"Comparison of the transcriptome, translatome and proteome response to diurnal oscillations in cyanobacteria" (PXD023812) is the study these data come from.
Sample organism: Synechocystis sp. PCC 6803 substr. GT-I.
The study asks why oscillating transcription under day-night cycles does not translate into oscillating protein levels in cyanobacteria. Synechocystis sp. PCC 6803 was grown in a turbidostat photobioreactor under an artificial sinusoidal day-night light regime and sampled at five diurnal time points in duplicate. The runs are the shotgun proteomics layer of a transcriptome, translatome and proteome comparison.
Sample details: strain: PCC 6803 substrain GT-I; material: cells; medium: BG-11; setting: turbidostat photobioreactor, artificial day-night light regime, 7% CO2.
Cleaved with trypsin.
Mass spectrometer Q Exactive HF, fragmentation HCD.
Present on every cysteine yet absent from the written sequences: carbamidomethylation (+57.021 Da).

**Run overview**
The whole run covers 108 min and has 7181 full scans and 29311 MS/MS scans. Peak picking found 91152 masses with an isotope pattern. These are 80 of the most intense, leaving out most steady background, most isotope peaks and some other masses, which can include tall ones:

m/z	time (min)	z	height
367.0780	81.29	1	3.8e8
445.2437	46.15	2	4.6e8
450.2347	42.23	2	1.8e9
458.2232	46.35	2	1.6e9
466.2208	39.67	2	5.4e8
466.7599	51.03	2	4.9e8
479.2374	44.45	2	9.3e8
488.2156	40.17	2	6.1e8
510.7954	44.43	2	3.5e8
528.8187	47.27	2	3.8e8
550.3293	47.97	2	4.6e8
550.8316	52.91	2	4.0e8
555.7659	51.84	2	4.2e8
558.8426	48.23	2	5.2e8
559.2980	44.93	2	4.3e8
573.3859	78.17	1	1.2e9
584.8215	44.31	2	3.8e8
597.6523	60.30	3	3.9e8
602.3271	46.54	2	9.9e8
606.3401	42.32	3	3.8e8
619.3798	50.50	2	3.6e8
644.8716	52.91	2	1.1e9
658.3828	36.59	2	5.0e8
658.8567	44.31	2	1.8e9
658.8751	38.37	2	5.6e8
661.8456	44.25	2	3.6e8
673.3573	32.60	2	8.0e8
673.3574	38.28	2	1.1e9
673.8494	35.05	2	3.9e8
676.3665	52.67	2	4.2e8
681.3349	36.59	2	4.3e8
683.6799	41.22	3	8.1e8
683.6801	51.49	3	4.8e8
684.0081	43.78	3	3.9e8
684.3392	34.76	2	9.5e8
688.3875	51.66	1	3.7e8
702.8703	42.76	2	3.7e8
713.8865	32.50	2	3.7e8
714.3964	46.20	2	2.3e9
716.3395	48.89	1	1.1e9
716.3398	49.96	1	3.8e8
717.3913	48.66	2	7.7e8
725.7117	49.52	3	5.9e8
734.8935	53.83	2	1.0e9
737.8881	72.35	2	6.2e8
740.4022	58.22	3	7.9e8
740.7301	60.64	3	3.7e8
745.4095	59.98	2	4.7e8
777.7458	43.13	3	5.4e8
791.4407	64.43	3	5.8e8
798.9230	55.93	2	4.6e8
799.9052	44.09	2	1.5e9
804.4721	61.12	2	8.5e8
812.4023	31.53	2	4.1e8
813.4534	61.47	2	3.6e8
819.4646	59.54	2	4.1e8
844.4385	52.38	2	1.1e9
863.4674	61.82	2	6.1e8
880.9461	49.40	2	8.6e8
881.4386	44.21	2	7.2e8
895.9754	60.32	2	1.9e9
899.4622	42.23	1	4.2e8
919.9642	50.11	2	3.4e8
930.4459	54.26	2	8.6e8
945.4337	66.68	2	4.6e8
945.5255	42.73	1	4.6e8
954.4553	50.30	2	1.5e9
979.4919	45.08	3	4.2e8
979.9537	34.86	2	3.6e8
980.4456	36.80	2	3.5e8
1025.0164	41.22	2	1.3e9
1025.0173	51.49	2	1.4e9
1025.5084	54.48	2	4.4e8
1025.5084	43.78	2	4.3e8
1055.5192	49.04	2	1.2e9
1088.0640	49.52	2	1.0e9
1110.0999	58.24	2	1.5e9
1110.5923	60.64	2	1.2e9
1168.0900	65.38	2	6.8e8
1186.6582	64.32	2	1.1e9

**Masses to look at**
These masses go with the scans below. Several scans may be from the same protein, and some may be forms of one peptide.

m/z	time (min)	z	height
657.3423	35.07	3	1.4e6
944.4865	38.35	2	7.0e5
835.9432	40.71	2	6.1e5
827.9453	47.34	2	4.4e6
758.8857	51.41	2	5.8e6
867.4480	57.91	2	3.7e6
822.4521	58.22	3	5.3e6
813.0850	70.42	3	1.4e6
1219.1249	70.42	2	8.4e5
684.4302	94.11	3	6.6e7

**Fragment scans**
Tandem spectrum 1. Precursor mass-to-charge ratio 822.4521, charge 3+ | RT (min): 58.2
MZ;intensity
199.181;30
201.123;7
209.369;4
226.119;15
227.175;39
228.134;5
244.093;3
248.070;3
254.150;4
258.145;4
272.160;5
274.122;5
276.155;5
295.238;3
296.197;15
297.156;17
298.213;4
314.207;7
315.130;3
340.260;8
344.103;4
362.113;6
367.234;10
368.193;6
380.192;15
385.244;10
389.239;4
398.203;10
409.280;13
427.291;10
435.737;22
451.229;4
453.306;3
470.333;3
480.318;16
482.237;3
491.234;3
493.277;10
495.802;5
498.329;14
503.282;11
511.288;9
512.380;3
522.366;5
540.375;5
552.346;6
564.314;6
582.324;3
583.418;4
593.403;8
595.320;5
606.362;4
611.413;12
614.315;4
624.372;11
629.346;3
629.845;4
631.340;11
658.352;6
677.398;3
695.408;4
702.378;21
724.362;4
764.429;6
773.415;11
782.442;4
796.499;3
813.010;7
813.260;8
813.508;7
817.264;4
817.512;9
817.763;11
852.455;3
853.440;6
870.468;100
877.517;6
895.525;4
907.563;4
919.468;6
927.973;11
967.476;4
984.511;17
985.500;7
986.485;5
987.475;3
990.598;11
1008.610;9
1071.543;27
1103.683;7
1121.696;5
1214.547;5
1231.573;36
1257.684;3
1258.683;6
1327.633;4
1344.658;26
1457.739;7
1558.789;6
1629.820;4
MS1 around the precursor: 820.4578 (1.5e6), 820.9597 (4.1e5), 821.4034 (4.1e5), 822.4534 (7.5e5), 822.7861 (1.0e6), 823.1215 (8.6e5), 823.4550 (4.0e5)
Putative IDs:
* LLLSLAPQATIICSNPAAQNLEK (confidence 0.99)
What each peak is:
m/z 276.155: y2
m/z 389.239: y3
m/z 503.282: y4
m/z 631.340: y5
m/z 702.378: y6
m/z 773.415: y7
m/z 870.468: y8
m/z 435.737: y8^2
m/z 984.511: y9
m/z 1071.543: y10
m/z 1231.573: y11
m/z 1344.658: y12
m/z 1457.739: y13
m/z 1558.789: y14
m/z 1629.820: y15
m/z 927.973: y17^2
m/z 227.175: b2
m/z 340.260: b3
m/z 427.291: b4
m/z 540.375: b5
m/z 611.413: b6
m/z 907.563: b9
m/z 1008.610: b10
m/z 1121.696: b11
m/z 258.145: y2-H2O
m/z 614.315: y5-NH3
m/z 852.455: y8-H2O
m/z 853.440: y8-NH3
m/z 967.476: y9-NH3
m/z 1214.547: y11-NH3
m/z 1327.633: y12-NH3
m/z 919.468: y17-NH3^2
m/z 409.280: b4-H2O
m/z 522.366: b5-H2O
m/z 593.403: b6-H2O
m/z 990.598: b10-H2O
m/z 1103.683: b11-H2O
m/z 199.181: a2
m/z 512.380: a5
m/z 583.418: a6
m/z 201.123: internal LS
m/z 226.119: internal PQ
m/z 228.134: internal NL
m/z 248.070: internal CS
m/z 254.150: internal SLA-H2O
m/z 272.160: internal SLA
m/z 274.122: internal IC
m/z 296.197: internal LLS-H2O
m/z 297.156: internal APQ
m/z 314.207: internal LLS
m/z 344.103: internal CSN-H2O
m/z 362.113: internal CSN
m/z 368.193: internal APQA
m/z 385.244: internal LSLA
m/z 398.203: internal PQAT
m/z 482.237: internal PAAQN
m/z 511.288: internal PQATI
m/z 595.320: internal PAAQNL
m/z 624.372: internal PQATII

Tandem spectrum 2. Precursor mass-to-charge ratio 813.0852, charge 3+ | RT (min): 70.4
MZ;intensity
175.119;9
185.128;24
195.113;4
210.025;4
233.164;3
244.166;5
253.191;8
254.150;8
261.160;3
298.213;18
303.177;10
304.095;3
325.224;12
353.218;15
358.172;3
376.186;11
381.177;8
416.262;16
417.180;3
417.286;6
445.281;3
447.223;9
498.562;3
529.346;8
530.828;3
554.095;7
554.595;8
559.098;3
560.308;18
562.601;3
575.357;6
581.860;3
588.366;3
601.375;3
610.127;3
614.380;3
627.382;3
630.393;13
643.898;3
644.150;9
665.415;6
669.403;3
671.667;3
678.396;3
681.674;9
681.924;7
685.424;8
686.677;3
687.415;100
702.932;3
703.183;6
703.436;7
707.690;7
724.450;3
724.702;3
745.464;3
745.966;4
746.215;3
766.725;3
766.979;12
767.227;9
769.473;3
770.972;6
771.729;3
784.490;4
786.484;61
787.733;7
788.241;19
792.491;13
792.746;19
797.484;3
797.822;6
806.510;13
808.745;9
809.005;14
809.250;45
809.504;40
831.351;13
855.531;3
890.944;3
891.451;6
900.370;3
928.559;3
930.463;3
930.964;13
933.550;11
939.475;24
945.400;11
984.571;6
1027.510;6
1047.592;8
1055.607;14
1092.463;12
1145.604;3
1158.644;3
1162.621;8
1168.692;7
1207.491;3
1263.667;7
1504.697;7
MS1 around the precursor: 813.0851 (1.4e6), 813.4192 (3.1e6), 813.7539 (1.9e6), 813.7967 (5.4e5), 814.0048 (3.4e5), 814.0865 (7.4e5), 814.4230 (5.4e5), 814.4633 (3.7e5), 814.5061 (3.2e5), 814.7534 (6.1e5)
Putative IDs:
* IALFDPPGESFTDNFVGTLIQR (confidence 0.99)
What each peak is:
m/z 175.119: y1
m/z 303.177: y2
m/z 416.262: y3
m/z 529.346: y4
m/z 630.393: y5
m/z 687.415: y6
m/z 786.484: y7
m/z 933.550: y8
m/z 1047.592: y9
m/z 1162.621: y10
m/z 1263.667: y11
m/z 890.944: y16^2
m/z 939.475: y17^2
m/z 185.128: b2
m/z 298.213: b3
m/z 445.281: b4
m/z 560.308: b5
m/z 1027.510: b10
m/z 1504.697: b14
m/z 669.403: y6-H2O
m/z 1145.604: y10-NH3
m/z 930.463: y17-H2O^2
m/z 930.964: y17-NH3^2
m/z 417.286: a4
m/z 195.113: internal PP
m/z 233.164: internal LF-CO
m/z 261.160: internal LF
m/z 376.186: internal LFD
m/z 381.177: internal PPGE
m/z 447.223: internal ALFD
m/z 891.451: y16^2 isotope

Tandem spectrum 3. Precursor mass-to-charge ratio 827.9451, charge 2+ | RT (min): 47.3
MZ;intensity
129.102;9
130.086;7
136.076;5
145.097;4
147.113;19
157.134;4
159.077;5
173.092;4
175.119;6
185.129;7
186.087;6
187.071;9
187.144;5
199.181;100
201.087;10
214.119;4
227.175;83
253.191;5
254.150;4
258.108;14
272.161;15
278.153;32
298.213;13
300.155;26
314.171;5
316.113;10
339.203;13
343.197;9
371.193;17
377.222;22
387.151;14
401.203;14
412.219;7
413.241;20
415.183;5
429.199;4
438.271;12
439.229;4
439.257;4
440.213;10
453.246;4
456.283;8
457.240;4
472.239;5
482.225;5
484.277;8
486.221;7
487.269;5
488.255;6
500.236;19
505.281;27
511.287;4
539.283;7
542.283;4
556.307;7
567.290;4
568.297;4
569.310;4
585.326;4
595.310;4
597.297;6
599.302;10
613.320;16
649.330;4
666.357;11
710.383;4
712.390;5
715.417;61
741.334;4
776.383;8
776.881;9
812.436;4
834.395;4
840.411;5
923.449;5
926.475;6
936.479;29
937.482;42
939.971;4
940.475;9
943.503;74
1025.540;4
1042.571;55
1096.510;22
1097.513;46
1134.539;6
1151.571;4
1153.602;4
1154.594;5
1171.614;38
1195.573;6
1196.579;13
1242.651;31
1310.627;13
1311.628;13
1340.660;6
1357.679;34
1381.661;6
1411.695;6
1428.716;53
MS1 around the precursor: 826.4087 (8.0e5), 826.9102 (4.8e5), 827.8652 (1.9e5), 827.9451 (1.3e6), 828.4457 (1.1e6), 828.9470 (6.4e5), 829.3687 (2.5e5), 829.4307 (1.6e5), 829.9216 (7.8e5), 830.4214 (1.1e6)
Putative IDs:
* LLADAEVNNPIQVMK (confidence 0.99)
What each peak is:
m/z 147.113: y1
m/z 278.153: y2
m/z 377.222: y3
m/z 505.281: y4
m/z 715.417: y6
m/z 943.503: y8
m/z 1042.571: y9
m/z 1171.614: y10
m/z 1242.651: y11
m/z 1357.679: y12
m/z 1428.716: y13
m/z 227.175: b2
m/z 298.213: b3
m/z 413.241: b4
m/z 484.277: b5
m/z 613.320: b6
m/z 712.390: b7
m/z 940.475: b9
m/z 129.102: y1-H2O
m/z 130.086: y1-NH3
m/z 487.269: y4-H2O
m/z 488.255: y4-NH3
m/z 812.436: y7-NH3
m/z 926.475: y8-NH3
m/z 1025.540: y9-NH3
m/z 1153.602: y10-H2O
m/z 1154.594: y10-NH3
m/z 1340.660: y12-NH3
m/z 1411.695: y13-NH3
m/z 595.310: b6-H2O
m/z 923.449: b9-NH3
m/z 199.181: a2
m/z 456.283: a5
m/z 585.326: a6
m/z 157.134: internal LA-CO
m/z 159.077: internal AD-CO
m/z 173.092: internal AE-CO
m/z 185.129: internal LA
m/z 187.071: internal AD
m/z 201.087: internal AE
m/z 214.119: internal VN
m/z 258.108: internal ADA
m/z 300.155: internal LAD
m/z 316.113: internal DAE
m/z 339.203: internal PIQ
m/z 371.193: internal LADA
m/z 387.151: internal ADAE
m/z 415.183: internal DAEV
m/z 438.271: internal PIQV
m/z 439.229: internal NNPI
m/z 453.246: internal NPIQ
m/z 569.310: internal PIQVM

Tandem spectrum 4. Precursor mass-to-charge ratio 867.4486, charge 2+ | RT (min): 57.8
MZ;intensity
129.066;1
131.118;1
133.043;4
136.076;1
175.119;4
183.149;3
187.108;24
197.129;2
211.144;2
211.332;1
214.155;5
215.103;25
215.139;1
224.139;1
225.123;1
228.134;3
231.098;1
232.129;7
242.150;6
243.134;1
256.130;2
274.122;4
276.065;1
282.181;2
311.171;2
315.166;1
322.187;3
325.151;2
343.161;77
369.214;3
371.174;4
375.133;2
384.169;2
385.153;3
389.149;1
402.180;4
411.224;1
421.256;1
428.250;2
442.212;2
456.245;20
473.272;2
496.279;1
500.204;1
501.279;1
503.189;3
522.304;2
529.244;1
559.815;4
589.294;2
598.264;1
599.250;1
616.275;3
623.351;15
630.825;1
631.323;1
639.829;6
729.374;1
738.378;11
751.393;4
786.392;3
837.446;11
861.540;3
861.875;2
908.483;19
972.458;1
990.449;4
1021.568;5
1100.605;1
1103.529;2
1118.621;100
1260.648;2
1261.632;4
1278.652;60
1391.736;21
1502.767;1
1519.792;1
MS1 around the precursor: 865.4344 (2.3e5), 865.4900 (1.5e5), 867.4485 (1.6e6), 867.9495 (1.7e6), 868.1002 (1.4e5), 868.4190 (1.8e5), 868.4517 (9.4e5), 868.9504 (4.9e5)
Putative IDs:
* DVQICPIAVDTTVFR (confidence 0.99)
What each peak is:
m/z 175.119: y1
m/z 322.187: y2
m/z 421.256: y3
m/z 522.304: y4
m/z 623.351: y5
m/z 738.378: y6
m/z 837.446: y7
m/z 908.483: y8
m/z 1021.568: y9
m/z 1118.621: y10
m/z 559.815: y10^2
m/z 1278.652: y11
m/z 639.829: y11^2
m/z 1391.736: y12
m/z 1519.792: y13
m/z 215.103: b2
m/z 343.161: b3
m/z 456.245: b4
m/z 616.275: b5
m/z 1100.605: y10-H2O
m/z 1260.648: y11-H2O
m/z 1261.632: y11-NH3
m/z 630.825: y11-H2O^2
m/z 1502.767: y13-NH3
m/z 751.393: y13-H2O^2
m/z 325.151: b3-H2O
m/z 598.264: b5-H2O
m/z 599.250: b5-NH3
m/z 187.108: a2
m/z 315.166: a3
m/z 428.250: a4
m/z 183.149: internal PI-CO
m/z 211.144: internal PI
m/z 214.155: internal QI-CO
m/z 228.134: internal VQ
m/z 242.150: internal QI
m/z 274.122: internal IC
m/z 282.181: internal PIA
m/z 371.174: internal ICP
m/z 402.180: internal QIC
m/z 442.212: internal CPIA
m/z 496.279: internal PIAVD
m/z 133.043: imm. C(cam)
m/z 631.323: y11-H2O^2 isotope

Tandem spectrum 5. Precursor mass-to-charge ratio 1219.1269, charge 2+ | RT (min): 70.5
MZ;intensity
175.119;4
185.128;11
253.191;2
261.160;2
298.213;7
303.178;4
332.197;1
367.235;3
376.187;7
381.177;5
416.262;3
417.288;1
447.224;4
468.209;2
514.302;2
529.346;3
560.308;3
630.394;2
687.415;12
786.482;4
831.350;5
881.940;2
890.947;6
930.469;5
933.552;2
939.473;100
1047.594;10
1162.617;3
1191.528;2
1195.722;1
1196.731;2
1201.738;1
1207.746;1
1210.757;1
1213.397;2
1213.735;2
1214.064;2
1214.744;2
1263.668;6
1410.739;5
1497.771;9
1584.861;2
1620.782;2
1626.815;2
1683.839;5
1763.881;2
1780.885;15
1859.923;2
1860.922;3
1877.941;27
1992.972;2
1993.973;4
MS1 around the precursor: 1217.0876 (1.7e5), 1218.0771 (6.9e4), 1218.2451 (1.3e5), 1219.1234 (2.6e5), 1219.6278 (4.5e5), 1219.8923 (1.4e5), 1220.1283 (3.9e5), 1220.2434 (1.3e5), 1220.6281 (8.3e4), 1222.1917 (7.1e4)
Same neutral mass as scan 2, at another charge and at about the same time. Shared peaks include that scan's y6, y7, y8, y9, y10, y11, y16^2 and y17^2.
Putative IDs:
* IALFDPPGESFTDNFVGTLIQR (confidence 0.99)
What each peak is:
m/z 175.119: y1
m/z 303.178: y2
m/z 416.262: y3
m/z 529.346: y4
m/z 630.394: y5
m/z 687.415: y6
m/z 786.482: y7
m/z 933.552: y8
m/z 1047.594: y9
m/z 1162.617: y10
m/z 1263.668: y11
m/z 1410.739: y12
m/z 1497.771: y13
m/z 1626.815: y14
m/z 1683.839: y15
m/z 1780.885: y16
m/z 890.947: y16^2
m/z 1877.941: y17
m/z 939.473: y17^2
m/z 1992.972: y18
m/z 185.128: b2
m/z 298.213: b3
m/z 560.308: b5
m/z 881.940: y16-H2O^2
m/z 1859.923: y17-H2O
m/z 1860.922: y17-NH3
m/z 930.469: y17-H2O^2
m/z 261.160: internal LF
m/z 332.197: internal ALF
m/z 376.187: internal LFD
m/z 381.177: internal PPGE
m/z 447.224: internal ALFD
m/z 468.209: internal PPGES
m/z 1993.973: y18 isotope

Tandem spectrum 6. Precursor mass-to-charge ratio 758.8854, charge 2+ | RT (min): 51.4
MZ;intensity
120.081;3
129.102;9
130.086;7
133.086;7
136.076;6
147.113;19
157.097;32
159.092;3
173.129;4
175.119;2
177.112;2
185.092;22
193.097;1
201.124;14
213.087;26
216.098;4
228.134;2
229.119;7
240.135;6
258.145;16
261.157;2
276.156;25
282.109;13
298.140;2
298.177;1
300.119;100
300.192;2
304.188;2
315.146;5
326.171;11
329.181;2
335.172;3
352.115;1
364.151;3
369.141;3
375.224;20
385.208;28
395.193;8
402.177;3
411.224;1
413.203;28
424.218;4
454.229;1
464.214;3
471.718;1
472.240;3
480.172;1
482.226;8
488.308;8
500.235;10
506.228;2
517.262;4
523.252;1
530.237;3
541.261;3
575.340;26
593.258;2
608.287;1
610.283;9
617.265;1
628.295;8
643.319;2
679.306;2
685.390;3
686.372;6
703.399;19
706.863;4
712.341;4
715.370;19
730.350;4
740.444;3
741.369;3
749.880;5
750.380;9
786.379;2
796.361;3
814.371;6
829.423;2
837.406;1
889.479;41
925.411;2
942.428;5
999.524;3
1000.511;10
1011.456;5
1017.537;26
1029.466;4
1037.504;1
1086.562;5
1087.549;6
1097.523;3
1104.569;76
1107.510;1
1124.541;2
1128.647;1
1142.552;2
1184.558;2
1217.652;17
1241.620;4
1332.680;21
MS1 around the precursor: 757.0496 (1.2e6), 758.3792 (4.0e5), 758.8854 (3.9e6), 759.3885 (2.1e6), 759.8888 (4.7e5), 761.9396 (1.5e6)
Putative IDs:
* SPDLSQWQSLVEK (confidence 0.99)
What each peak is:
m/z 147.113: y1
m/z 276.156: y2
m/z 375.224: y3
m/z 488.308: y4
m/z 575.340: y5
m/z 703.399: y6
m/z 889.479: y7
m/z 1017.537: y8
m/z 1104.569: y9
m/z 1217.652: y10
m/z 1332.680: y11
m/z 715.370: y12^2
m/z 185.092: b2
m/z 300.119: b3
m/z 413.203: b4
m/z 500.235: b5
m/z 628.295: b6
m/z 814.371: b7
m/z 942.428: b8
m/z 1029.466: b9
m/z 1142.552: b10
m/z 1241.620: b11
m/z 129.102: y1-H2O
m/z 130.086: y1-NH3
m/z 258.145: y2-H2O
m/z 685.390: y6-H2O
m/z 686.372: y6-NH3
m/z 999.524: y8-H2O
m/z 1000.511: y8-NH3
m/z 1086.562: y9-H2O
m/z 1087.549: y9-NH3
m/z 706.863: y12-NH3^2
m/z 282.109: b3-H2O
m/z 395.193: b4-H2O
m/z 482.226: b5-H2O
m/z 610.283: b6-H2O
m/z 796.361: b7-H2O
m/z 925.411: b8-NH3
m/z 1011.456: b9-H2O
m/z 1124.541: b10-H2O
m/z 157.097: a2
m/z 385.208: a4
m/z 472.240: a5
m/z 786.379: a7
m/z 749.880: p-H2O^2
m/z 750.380: p-NH3^2
m/z 173.129: internal LS-CO
m/z 201.124: internal LS
m/z 213.087: internal PD
m/z 216.098: internal SQ
m/z 229.119: internal DL
m/z 300.192: internal SLV
m/z 315.146: internal QW
m/z 326.171: internal PDL
m/z 329.181: internal LSQ
m/z 402.177: internal SQW
m/z 530.237: internal SQWQ
m/z 541.261: internal PDLSQ
m/z 159.092: imm. W

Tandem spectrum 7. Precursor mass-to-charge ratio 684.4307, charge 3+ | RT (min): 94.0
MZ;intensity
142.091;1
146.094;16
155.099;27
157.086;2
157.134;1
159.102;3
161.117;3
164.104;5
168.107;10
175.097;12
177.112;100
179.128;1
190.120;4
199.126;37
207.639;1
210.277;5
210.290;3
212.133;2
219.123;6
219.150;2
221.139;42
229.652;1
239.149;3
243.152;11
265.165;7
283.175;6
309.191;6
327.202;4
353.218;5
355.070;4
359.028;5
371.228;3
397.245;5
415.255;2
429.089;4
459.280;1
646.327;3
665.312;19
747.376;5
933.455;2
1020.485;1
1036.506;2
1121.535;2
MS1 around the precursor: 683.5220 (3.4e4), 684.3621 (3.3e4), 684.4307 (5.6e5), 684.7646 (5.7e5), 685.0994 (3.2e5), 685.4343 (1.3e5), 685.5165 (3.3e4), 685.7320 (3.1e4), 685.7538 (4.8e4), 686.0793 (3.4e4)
Putative IDs: unassigned

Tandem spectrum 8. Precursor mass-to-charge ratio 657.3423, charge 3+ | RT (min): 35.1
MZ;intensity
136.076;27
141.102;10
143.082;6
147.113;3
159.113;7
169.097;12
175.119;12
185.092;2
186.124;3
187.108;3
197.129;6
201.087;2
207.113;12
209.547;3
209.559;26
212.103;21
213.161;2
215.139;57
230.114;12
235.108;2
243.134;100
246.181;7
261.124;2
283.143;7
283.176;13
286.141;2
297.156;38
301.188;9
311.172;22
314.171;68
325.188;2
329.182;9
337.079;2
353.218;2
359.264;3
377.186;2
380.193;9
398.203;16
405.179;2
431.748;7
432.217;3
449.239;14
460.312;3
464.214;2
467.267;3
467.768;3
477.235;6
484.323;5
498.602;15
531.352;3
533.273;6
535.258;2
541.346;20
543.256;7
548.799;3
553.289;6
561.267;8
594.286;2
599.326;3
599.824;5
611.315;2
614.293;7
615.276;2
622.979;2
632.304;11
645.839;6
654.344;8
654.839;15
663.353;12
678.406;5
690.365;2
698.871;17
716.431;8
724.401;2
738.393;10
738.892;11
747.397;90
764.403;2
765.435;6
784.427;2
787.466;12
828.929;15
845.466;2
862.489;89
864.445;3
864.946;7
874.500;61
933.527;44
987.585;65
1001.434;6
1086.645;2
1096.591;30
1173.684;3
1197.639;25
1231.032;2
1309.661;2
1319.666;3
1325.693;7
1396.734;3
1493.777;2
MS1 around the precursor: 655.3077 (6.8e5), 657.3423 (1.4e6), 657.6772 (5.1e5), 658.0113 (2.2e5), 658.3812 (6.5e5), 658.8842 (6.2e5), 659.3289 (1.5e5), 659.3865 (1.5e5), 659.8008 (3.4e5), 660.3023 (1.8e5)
Putative IDs:
* LEAYPAQTYAPSHGPLVR (confidence 0.99)
What each peak is:
m/z 175.119: y1
m/z 484.323: y4
m/z 541.346: y5
m/z 678.406: y6
m/z 765.435: y7
m/z 862.489: y8
m/z 431.748: y8^2
m/z 933.527: y9
m/z 467.267: y9^2
m/z 1096.591: y10
m/z 548.799: y10^2
m/z 1197.639: y11
m/z 599.326: y11^2
m/z 1325.693: y12
m/z 663.353: y12^2
m/z 1396.734: y13
m/z 698.871: y13^2
m/z 1493.777: y14
m/z 747.397: y14^2
m/z 828.929: y15^2
m/z 864.445: y16^2
m/z 243.134: b2
m/z 314.171: b3
m/z 477.235: b4
m/z 845.466: y8-NH3
m/z 654.344: y12-H2O^2
m/z 654.839: y12-NH3^2
m/z 738.393: y14-H2O^2
m/z 215.139: a2
m/z 449.239: a4
m/z 141.102: internal PA-CO
m/z 169.097: internal PA
m/z 185.092: internal PS
m/z 201.087: internal EA
m/z 207.113: internal AY-CO
m/z 212.103: internal QT-H2O
m/z 213.161: internal LV
m/z 230.114: internal QT
m/z 235.108: internal AY
m/z 261.124: internal YP
m/z 297.156: internal PAQ
m/z 398.203: internal PAQT
m/z 464.214: internal AQTY
m/z 561.267: internal PAQTY
m/z 632.304: internal PAQTYA
m/z 136.076: imm. Y
m/z 467.768: y9^2 isotope
m/z 738.892: y14-H2O^2 isotope

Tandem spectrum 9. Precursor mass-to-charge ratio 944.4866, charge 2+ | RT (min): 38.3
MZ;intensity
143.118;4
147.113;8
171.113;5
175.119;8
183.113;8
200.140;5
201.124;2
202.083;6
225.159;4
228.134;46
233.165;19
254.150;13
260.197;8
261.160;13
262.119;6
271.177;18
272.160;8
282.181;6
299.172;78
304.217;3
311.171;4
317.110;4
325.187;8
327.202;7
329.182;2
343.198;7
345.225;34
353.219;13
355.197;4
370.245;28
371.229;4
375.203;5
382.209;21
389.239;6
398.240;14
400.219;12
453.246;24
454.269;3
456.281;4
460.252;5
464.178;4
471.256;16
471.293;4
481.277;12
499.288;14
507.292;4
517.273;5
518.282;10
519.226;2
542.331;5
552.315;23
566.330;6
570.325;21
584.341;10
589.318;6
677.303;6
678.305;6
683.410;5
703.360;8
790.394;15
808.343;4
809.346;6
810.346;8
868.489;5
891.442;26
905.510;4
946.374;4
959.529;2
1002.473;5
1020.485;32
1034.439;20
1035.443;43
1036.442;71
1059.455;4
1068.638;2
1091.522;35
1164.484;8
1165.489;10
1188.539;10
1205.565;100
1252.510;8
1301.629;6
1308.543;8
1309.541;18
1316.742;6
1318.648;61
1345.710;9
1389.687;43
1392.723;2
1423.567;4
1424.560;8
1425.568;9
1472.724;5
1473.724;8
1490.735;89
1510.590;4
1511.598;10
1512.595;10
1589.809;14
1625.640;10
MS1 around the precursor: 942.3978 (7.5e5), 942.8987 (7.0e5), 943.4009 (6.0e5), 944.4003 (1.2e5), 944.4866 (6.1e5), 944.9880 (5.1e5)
Putative IDs:
* AGVAVTAINAETSNAEEIK (confidence 0.99)
What each peak is:
m/z 147.113: y1
m/z 260.197: y2
m/z 389.239: y3
m/z 518.282: y4
m/z 589.318: y5
m/z 703.360: y6
m/z 790.394: y7
m/z 891.442: y8
m/z 1020.485: y9
m/z 1091.522: y10
m/z 1205.565: y11
m/z 1318.648: y12
m/z 1389.687: y13
m/z 1490.735: y14
m/z 1589.809: y15
m/z 228.134: b3
m/z 299.172: b4
m/z 398.240: b5
m/z 499.288: b6
m/z 570.325: b7
m/z 683.410: b8
m/z 868.489: b10
m/z 371.229: y3-H2O
m/z 1002.473: y9-H2O
m/z 1188.539: y11-NH3
m/z 1301.629: y12-NH3
m/z 1472.724: y14-H2O
m/z 481.277: b6-H2O
m/z 552.315: b7-H2O
m/z 200.140: a3
m/z 271.177: a4
m/z 370.245: a5
m/z 471.293: a6
m/z 542.331: a7
m/z 143.118: internal VA-CO
m/z 171.113: internal VA
m/z 183.113: internal VT-H2O
m/z 201.124: internal VT
m/z 202.083: internal SN
m/z 254.150: internal AVT-H2O
m/z 272.160: internal AVT
m/z 327.202: internal GVAV
m/z 343.198: internal AVTA
m/z 400.219: internal TAIN
m/z 1473.724: y14-H2O isotope

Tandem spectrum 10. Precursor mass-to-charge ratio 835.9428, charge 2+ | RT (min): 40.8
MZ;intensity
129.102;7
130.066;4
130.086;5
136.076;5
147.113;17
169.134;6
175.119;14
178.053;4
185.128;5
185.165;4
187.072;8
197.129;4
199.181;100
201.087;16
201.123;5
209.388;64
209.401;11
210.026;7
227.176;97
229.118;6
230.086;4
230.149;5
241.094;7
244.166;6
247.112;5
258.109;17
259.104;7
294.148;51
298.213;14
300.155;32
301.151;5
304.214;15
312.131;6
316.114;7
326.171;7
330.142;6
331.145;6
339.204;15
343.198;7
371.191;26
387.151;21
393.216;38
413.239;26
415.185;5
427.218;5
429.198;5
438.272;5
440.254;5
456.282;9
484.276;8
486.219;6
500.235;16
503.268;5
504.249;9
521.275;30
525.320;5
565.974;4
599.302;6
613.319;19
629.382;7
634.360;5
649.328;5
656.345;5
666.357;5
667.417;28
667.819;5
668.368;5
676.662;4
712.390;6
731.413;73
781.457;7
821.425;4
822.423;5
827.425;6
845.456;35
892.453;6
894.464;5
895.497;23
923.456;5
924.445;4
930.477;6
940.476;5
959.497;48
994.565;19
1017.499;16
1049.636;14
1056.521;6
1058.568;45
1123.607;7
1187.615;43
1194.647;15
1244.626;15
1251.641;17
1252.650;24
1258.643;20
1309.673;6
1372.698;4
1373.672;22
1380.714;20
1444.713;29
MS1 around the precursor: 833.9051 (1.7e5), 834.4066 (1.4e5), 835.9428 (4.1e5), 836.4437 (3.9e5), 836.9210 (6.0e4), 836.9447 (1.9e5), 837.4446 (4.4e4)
Compared with scan 3, the neutral mass is about 16.00 Da heavier. Recurring here: that scan's b2, b3, b4, b5, b6, b7, b9 and y1. Shifted by that mass: that scan's y2 to 294.148, y3 to 393.216, y4 to 521.275, y6 to 731.413, y8 to 959.497.
Putative IDs:
* LLADAEVNNPIQVM[Oxidation]K (confidence 0.99)
What each peak is:
m/z 147.113: y1
m/z 294.148: y2
m/z 393.216: y3
m/z 521.275: y4
m/z 634.360: y5
m/z 731.413: y6
m/z 845.456: y7
m/z 959.497: y8
m/z 1058.568: y9
m/z 1187.615: y10
m/z 1258.643: y11
m/z 1373.672: y12
m/z 1444.713: y13
m/z 227.176: b2
m/z 298.213: b3
m/z 413.239: b4
m/z 484.276: b5
m/z 613.319: b6
m/z 712.390: b7
m/z 940.476: b9
m/z 129.102: y1-H2O
m/z 130.086: y1-NH3
m/z 230.149: y2-CH4SO
m/z 503.268: y4-H2O
m/z 504.249: y4-NH3
m/z 667.417: y6-CH4SO
m/z 781.457: y7-CH4SO
m/z 895.497: y8-CH4SO
m/z 994.565: y9-CH4SO
m/z 1123.607: y10-CH4SO
m/z 1194.647: y11-CH4SO
m/z 1309.673: y12-CH4SO
m/z 1380.714: y13-CH4SO
m/z 923.456: b9-NH3
m/z 199.181: a2
m/z 456.282: a5
m/z 827.425: p-NH3^2
m/z 185.128: internal LA
m/z 187.072: internal AD
m/z 201.087: internal AE
m/z 201.123: internal EV-CO
m/z 229.118: internal EV
m/z 247.112: internal VM[Oxidation]
m/z 258.109: internal ADA
m/z 300.155: internal LAD
m/z 316.114: internal DAE
m/z 339.204: internal PIQ
m/z 371.191: internal LADA
m/z 387.151: internal ADAE
m/z 415.185: internal DAEV
m/z 438.272: internal PIQV

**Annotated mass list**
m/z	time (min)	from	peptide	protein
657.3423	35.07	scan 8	LEAYPAQTYAPSHGPLVR	dfa3
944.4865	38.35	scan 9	AGVAVTAINAETSNAEEIK	dfa3
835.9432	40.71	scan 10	LLADAEVNNPIQVM[Oxidation]K	dfa3
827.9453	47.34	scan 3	LLADAEVNNPIQVMK	dfa3
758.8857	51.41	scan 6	SPDLSQWQSLVEK	pyrG
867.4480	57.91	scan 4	DVQICPIAVDTTVFR	dfa3
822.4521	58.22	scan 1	LLLSLAPQATIICSNPAAQNLEK	dfa3
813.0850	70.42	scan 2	IALFDPPGESFTDNFVGTLIQR	dfa3
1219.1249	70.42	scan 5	IALFDPPGESFTDNFVGTLIQR	dfa3
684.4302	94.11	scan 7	probably a PEG-type polymer or detergent, in a series 44.026 Da apart in neutral mass	-

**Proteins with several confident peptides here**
- Scans 1, 2, 3, 4, 5, 8, 9 and 10: 6 peptides of Putative diflavin flavoprotein A 3 (dfa3, P74373). These scans cover residues 29-43, 74-95, 119-156, 242-259 and 308-326 of its 597 residues.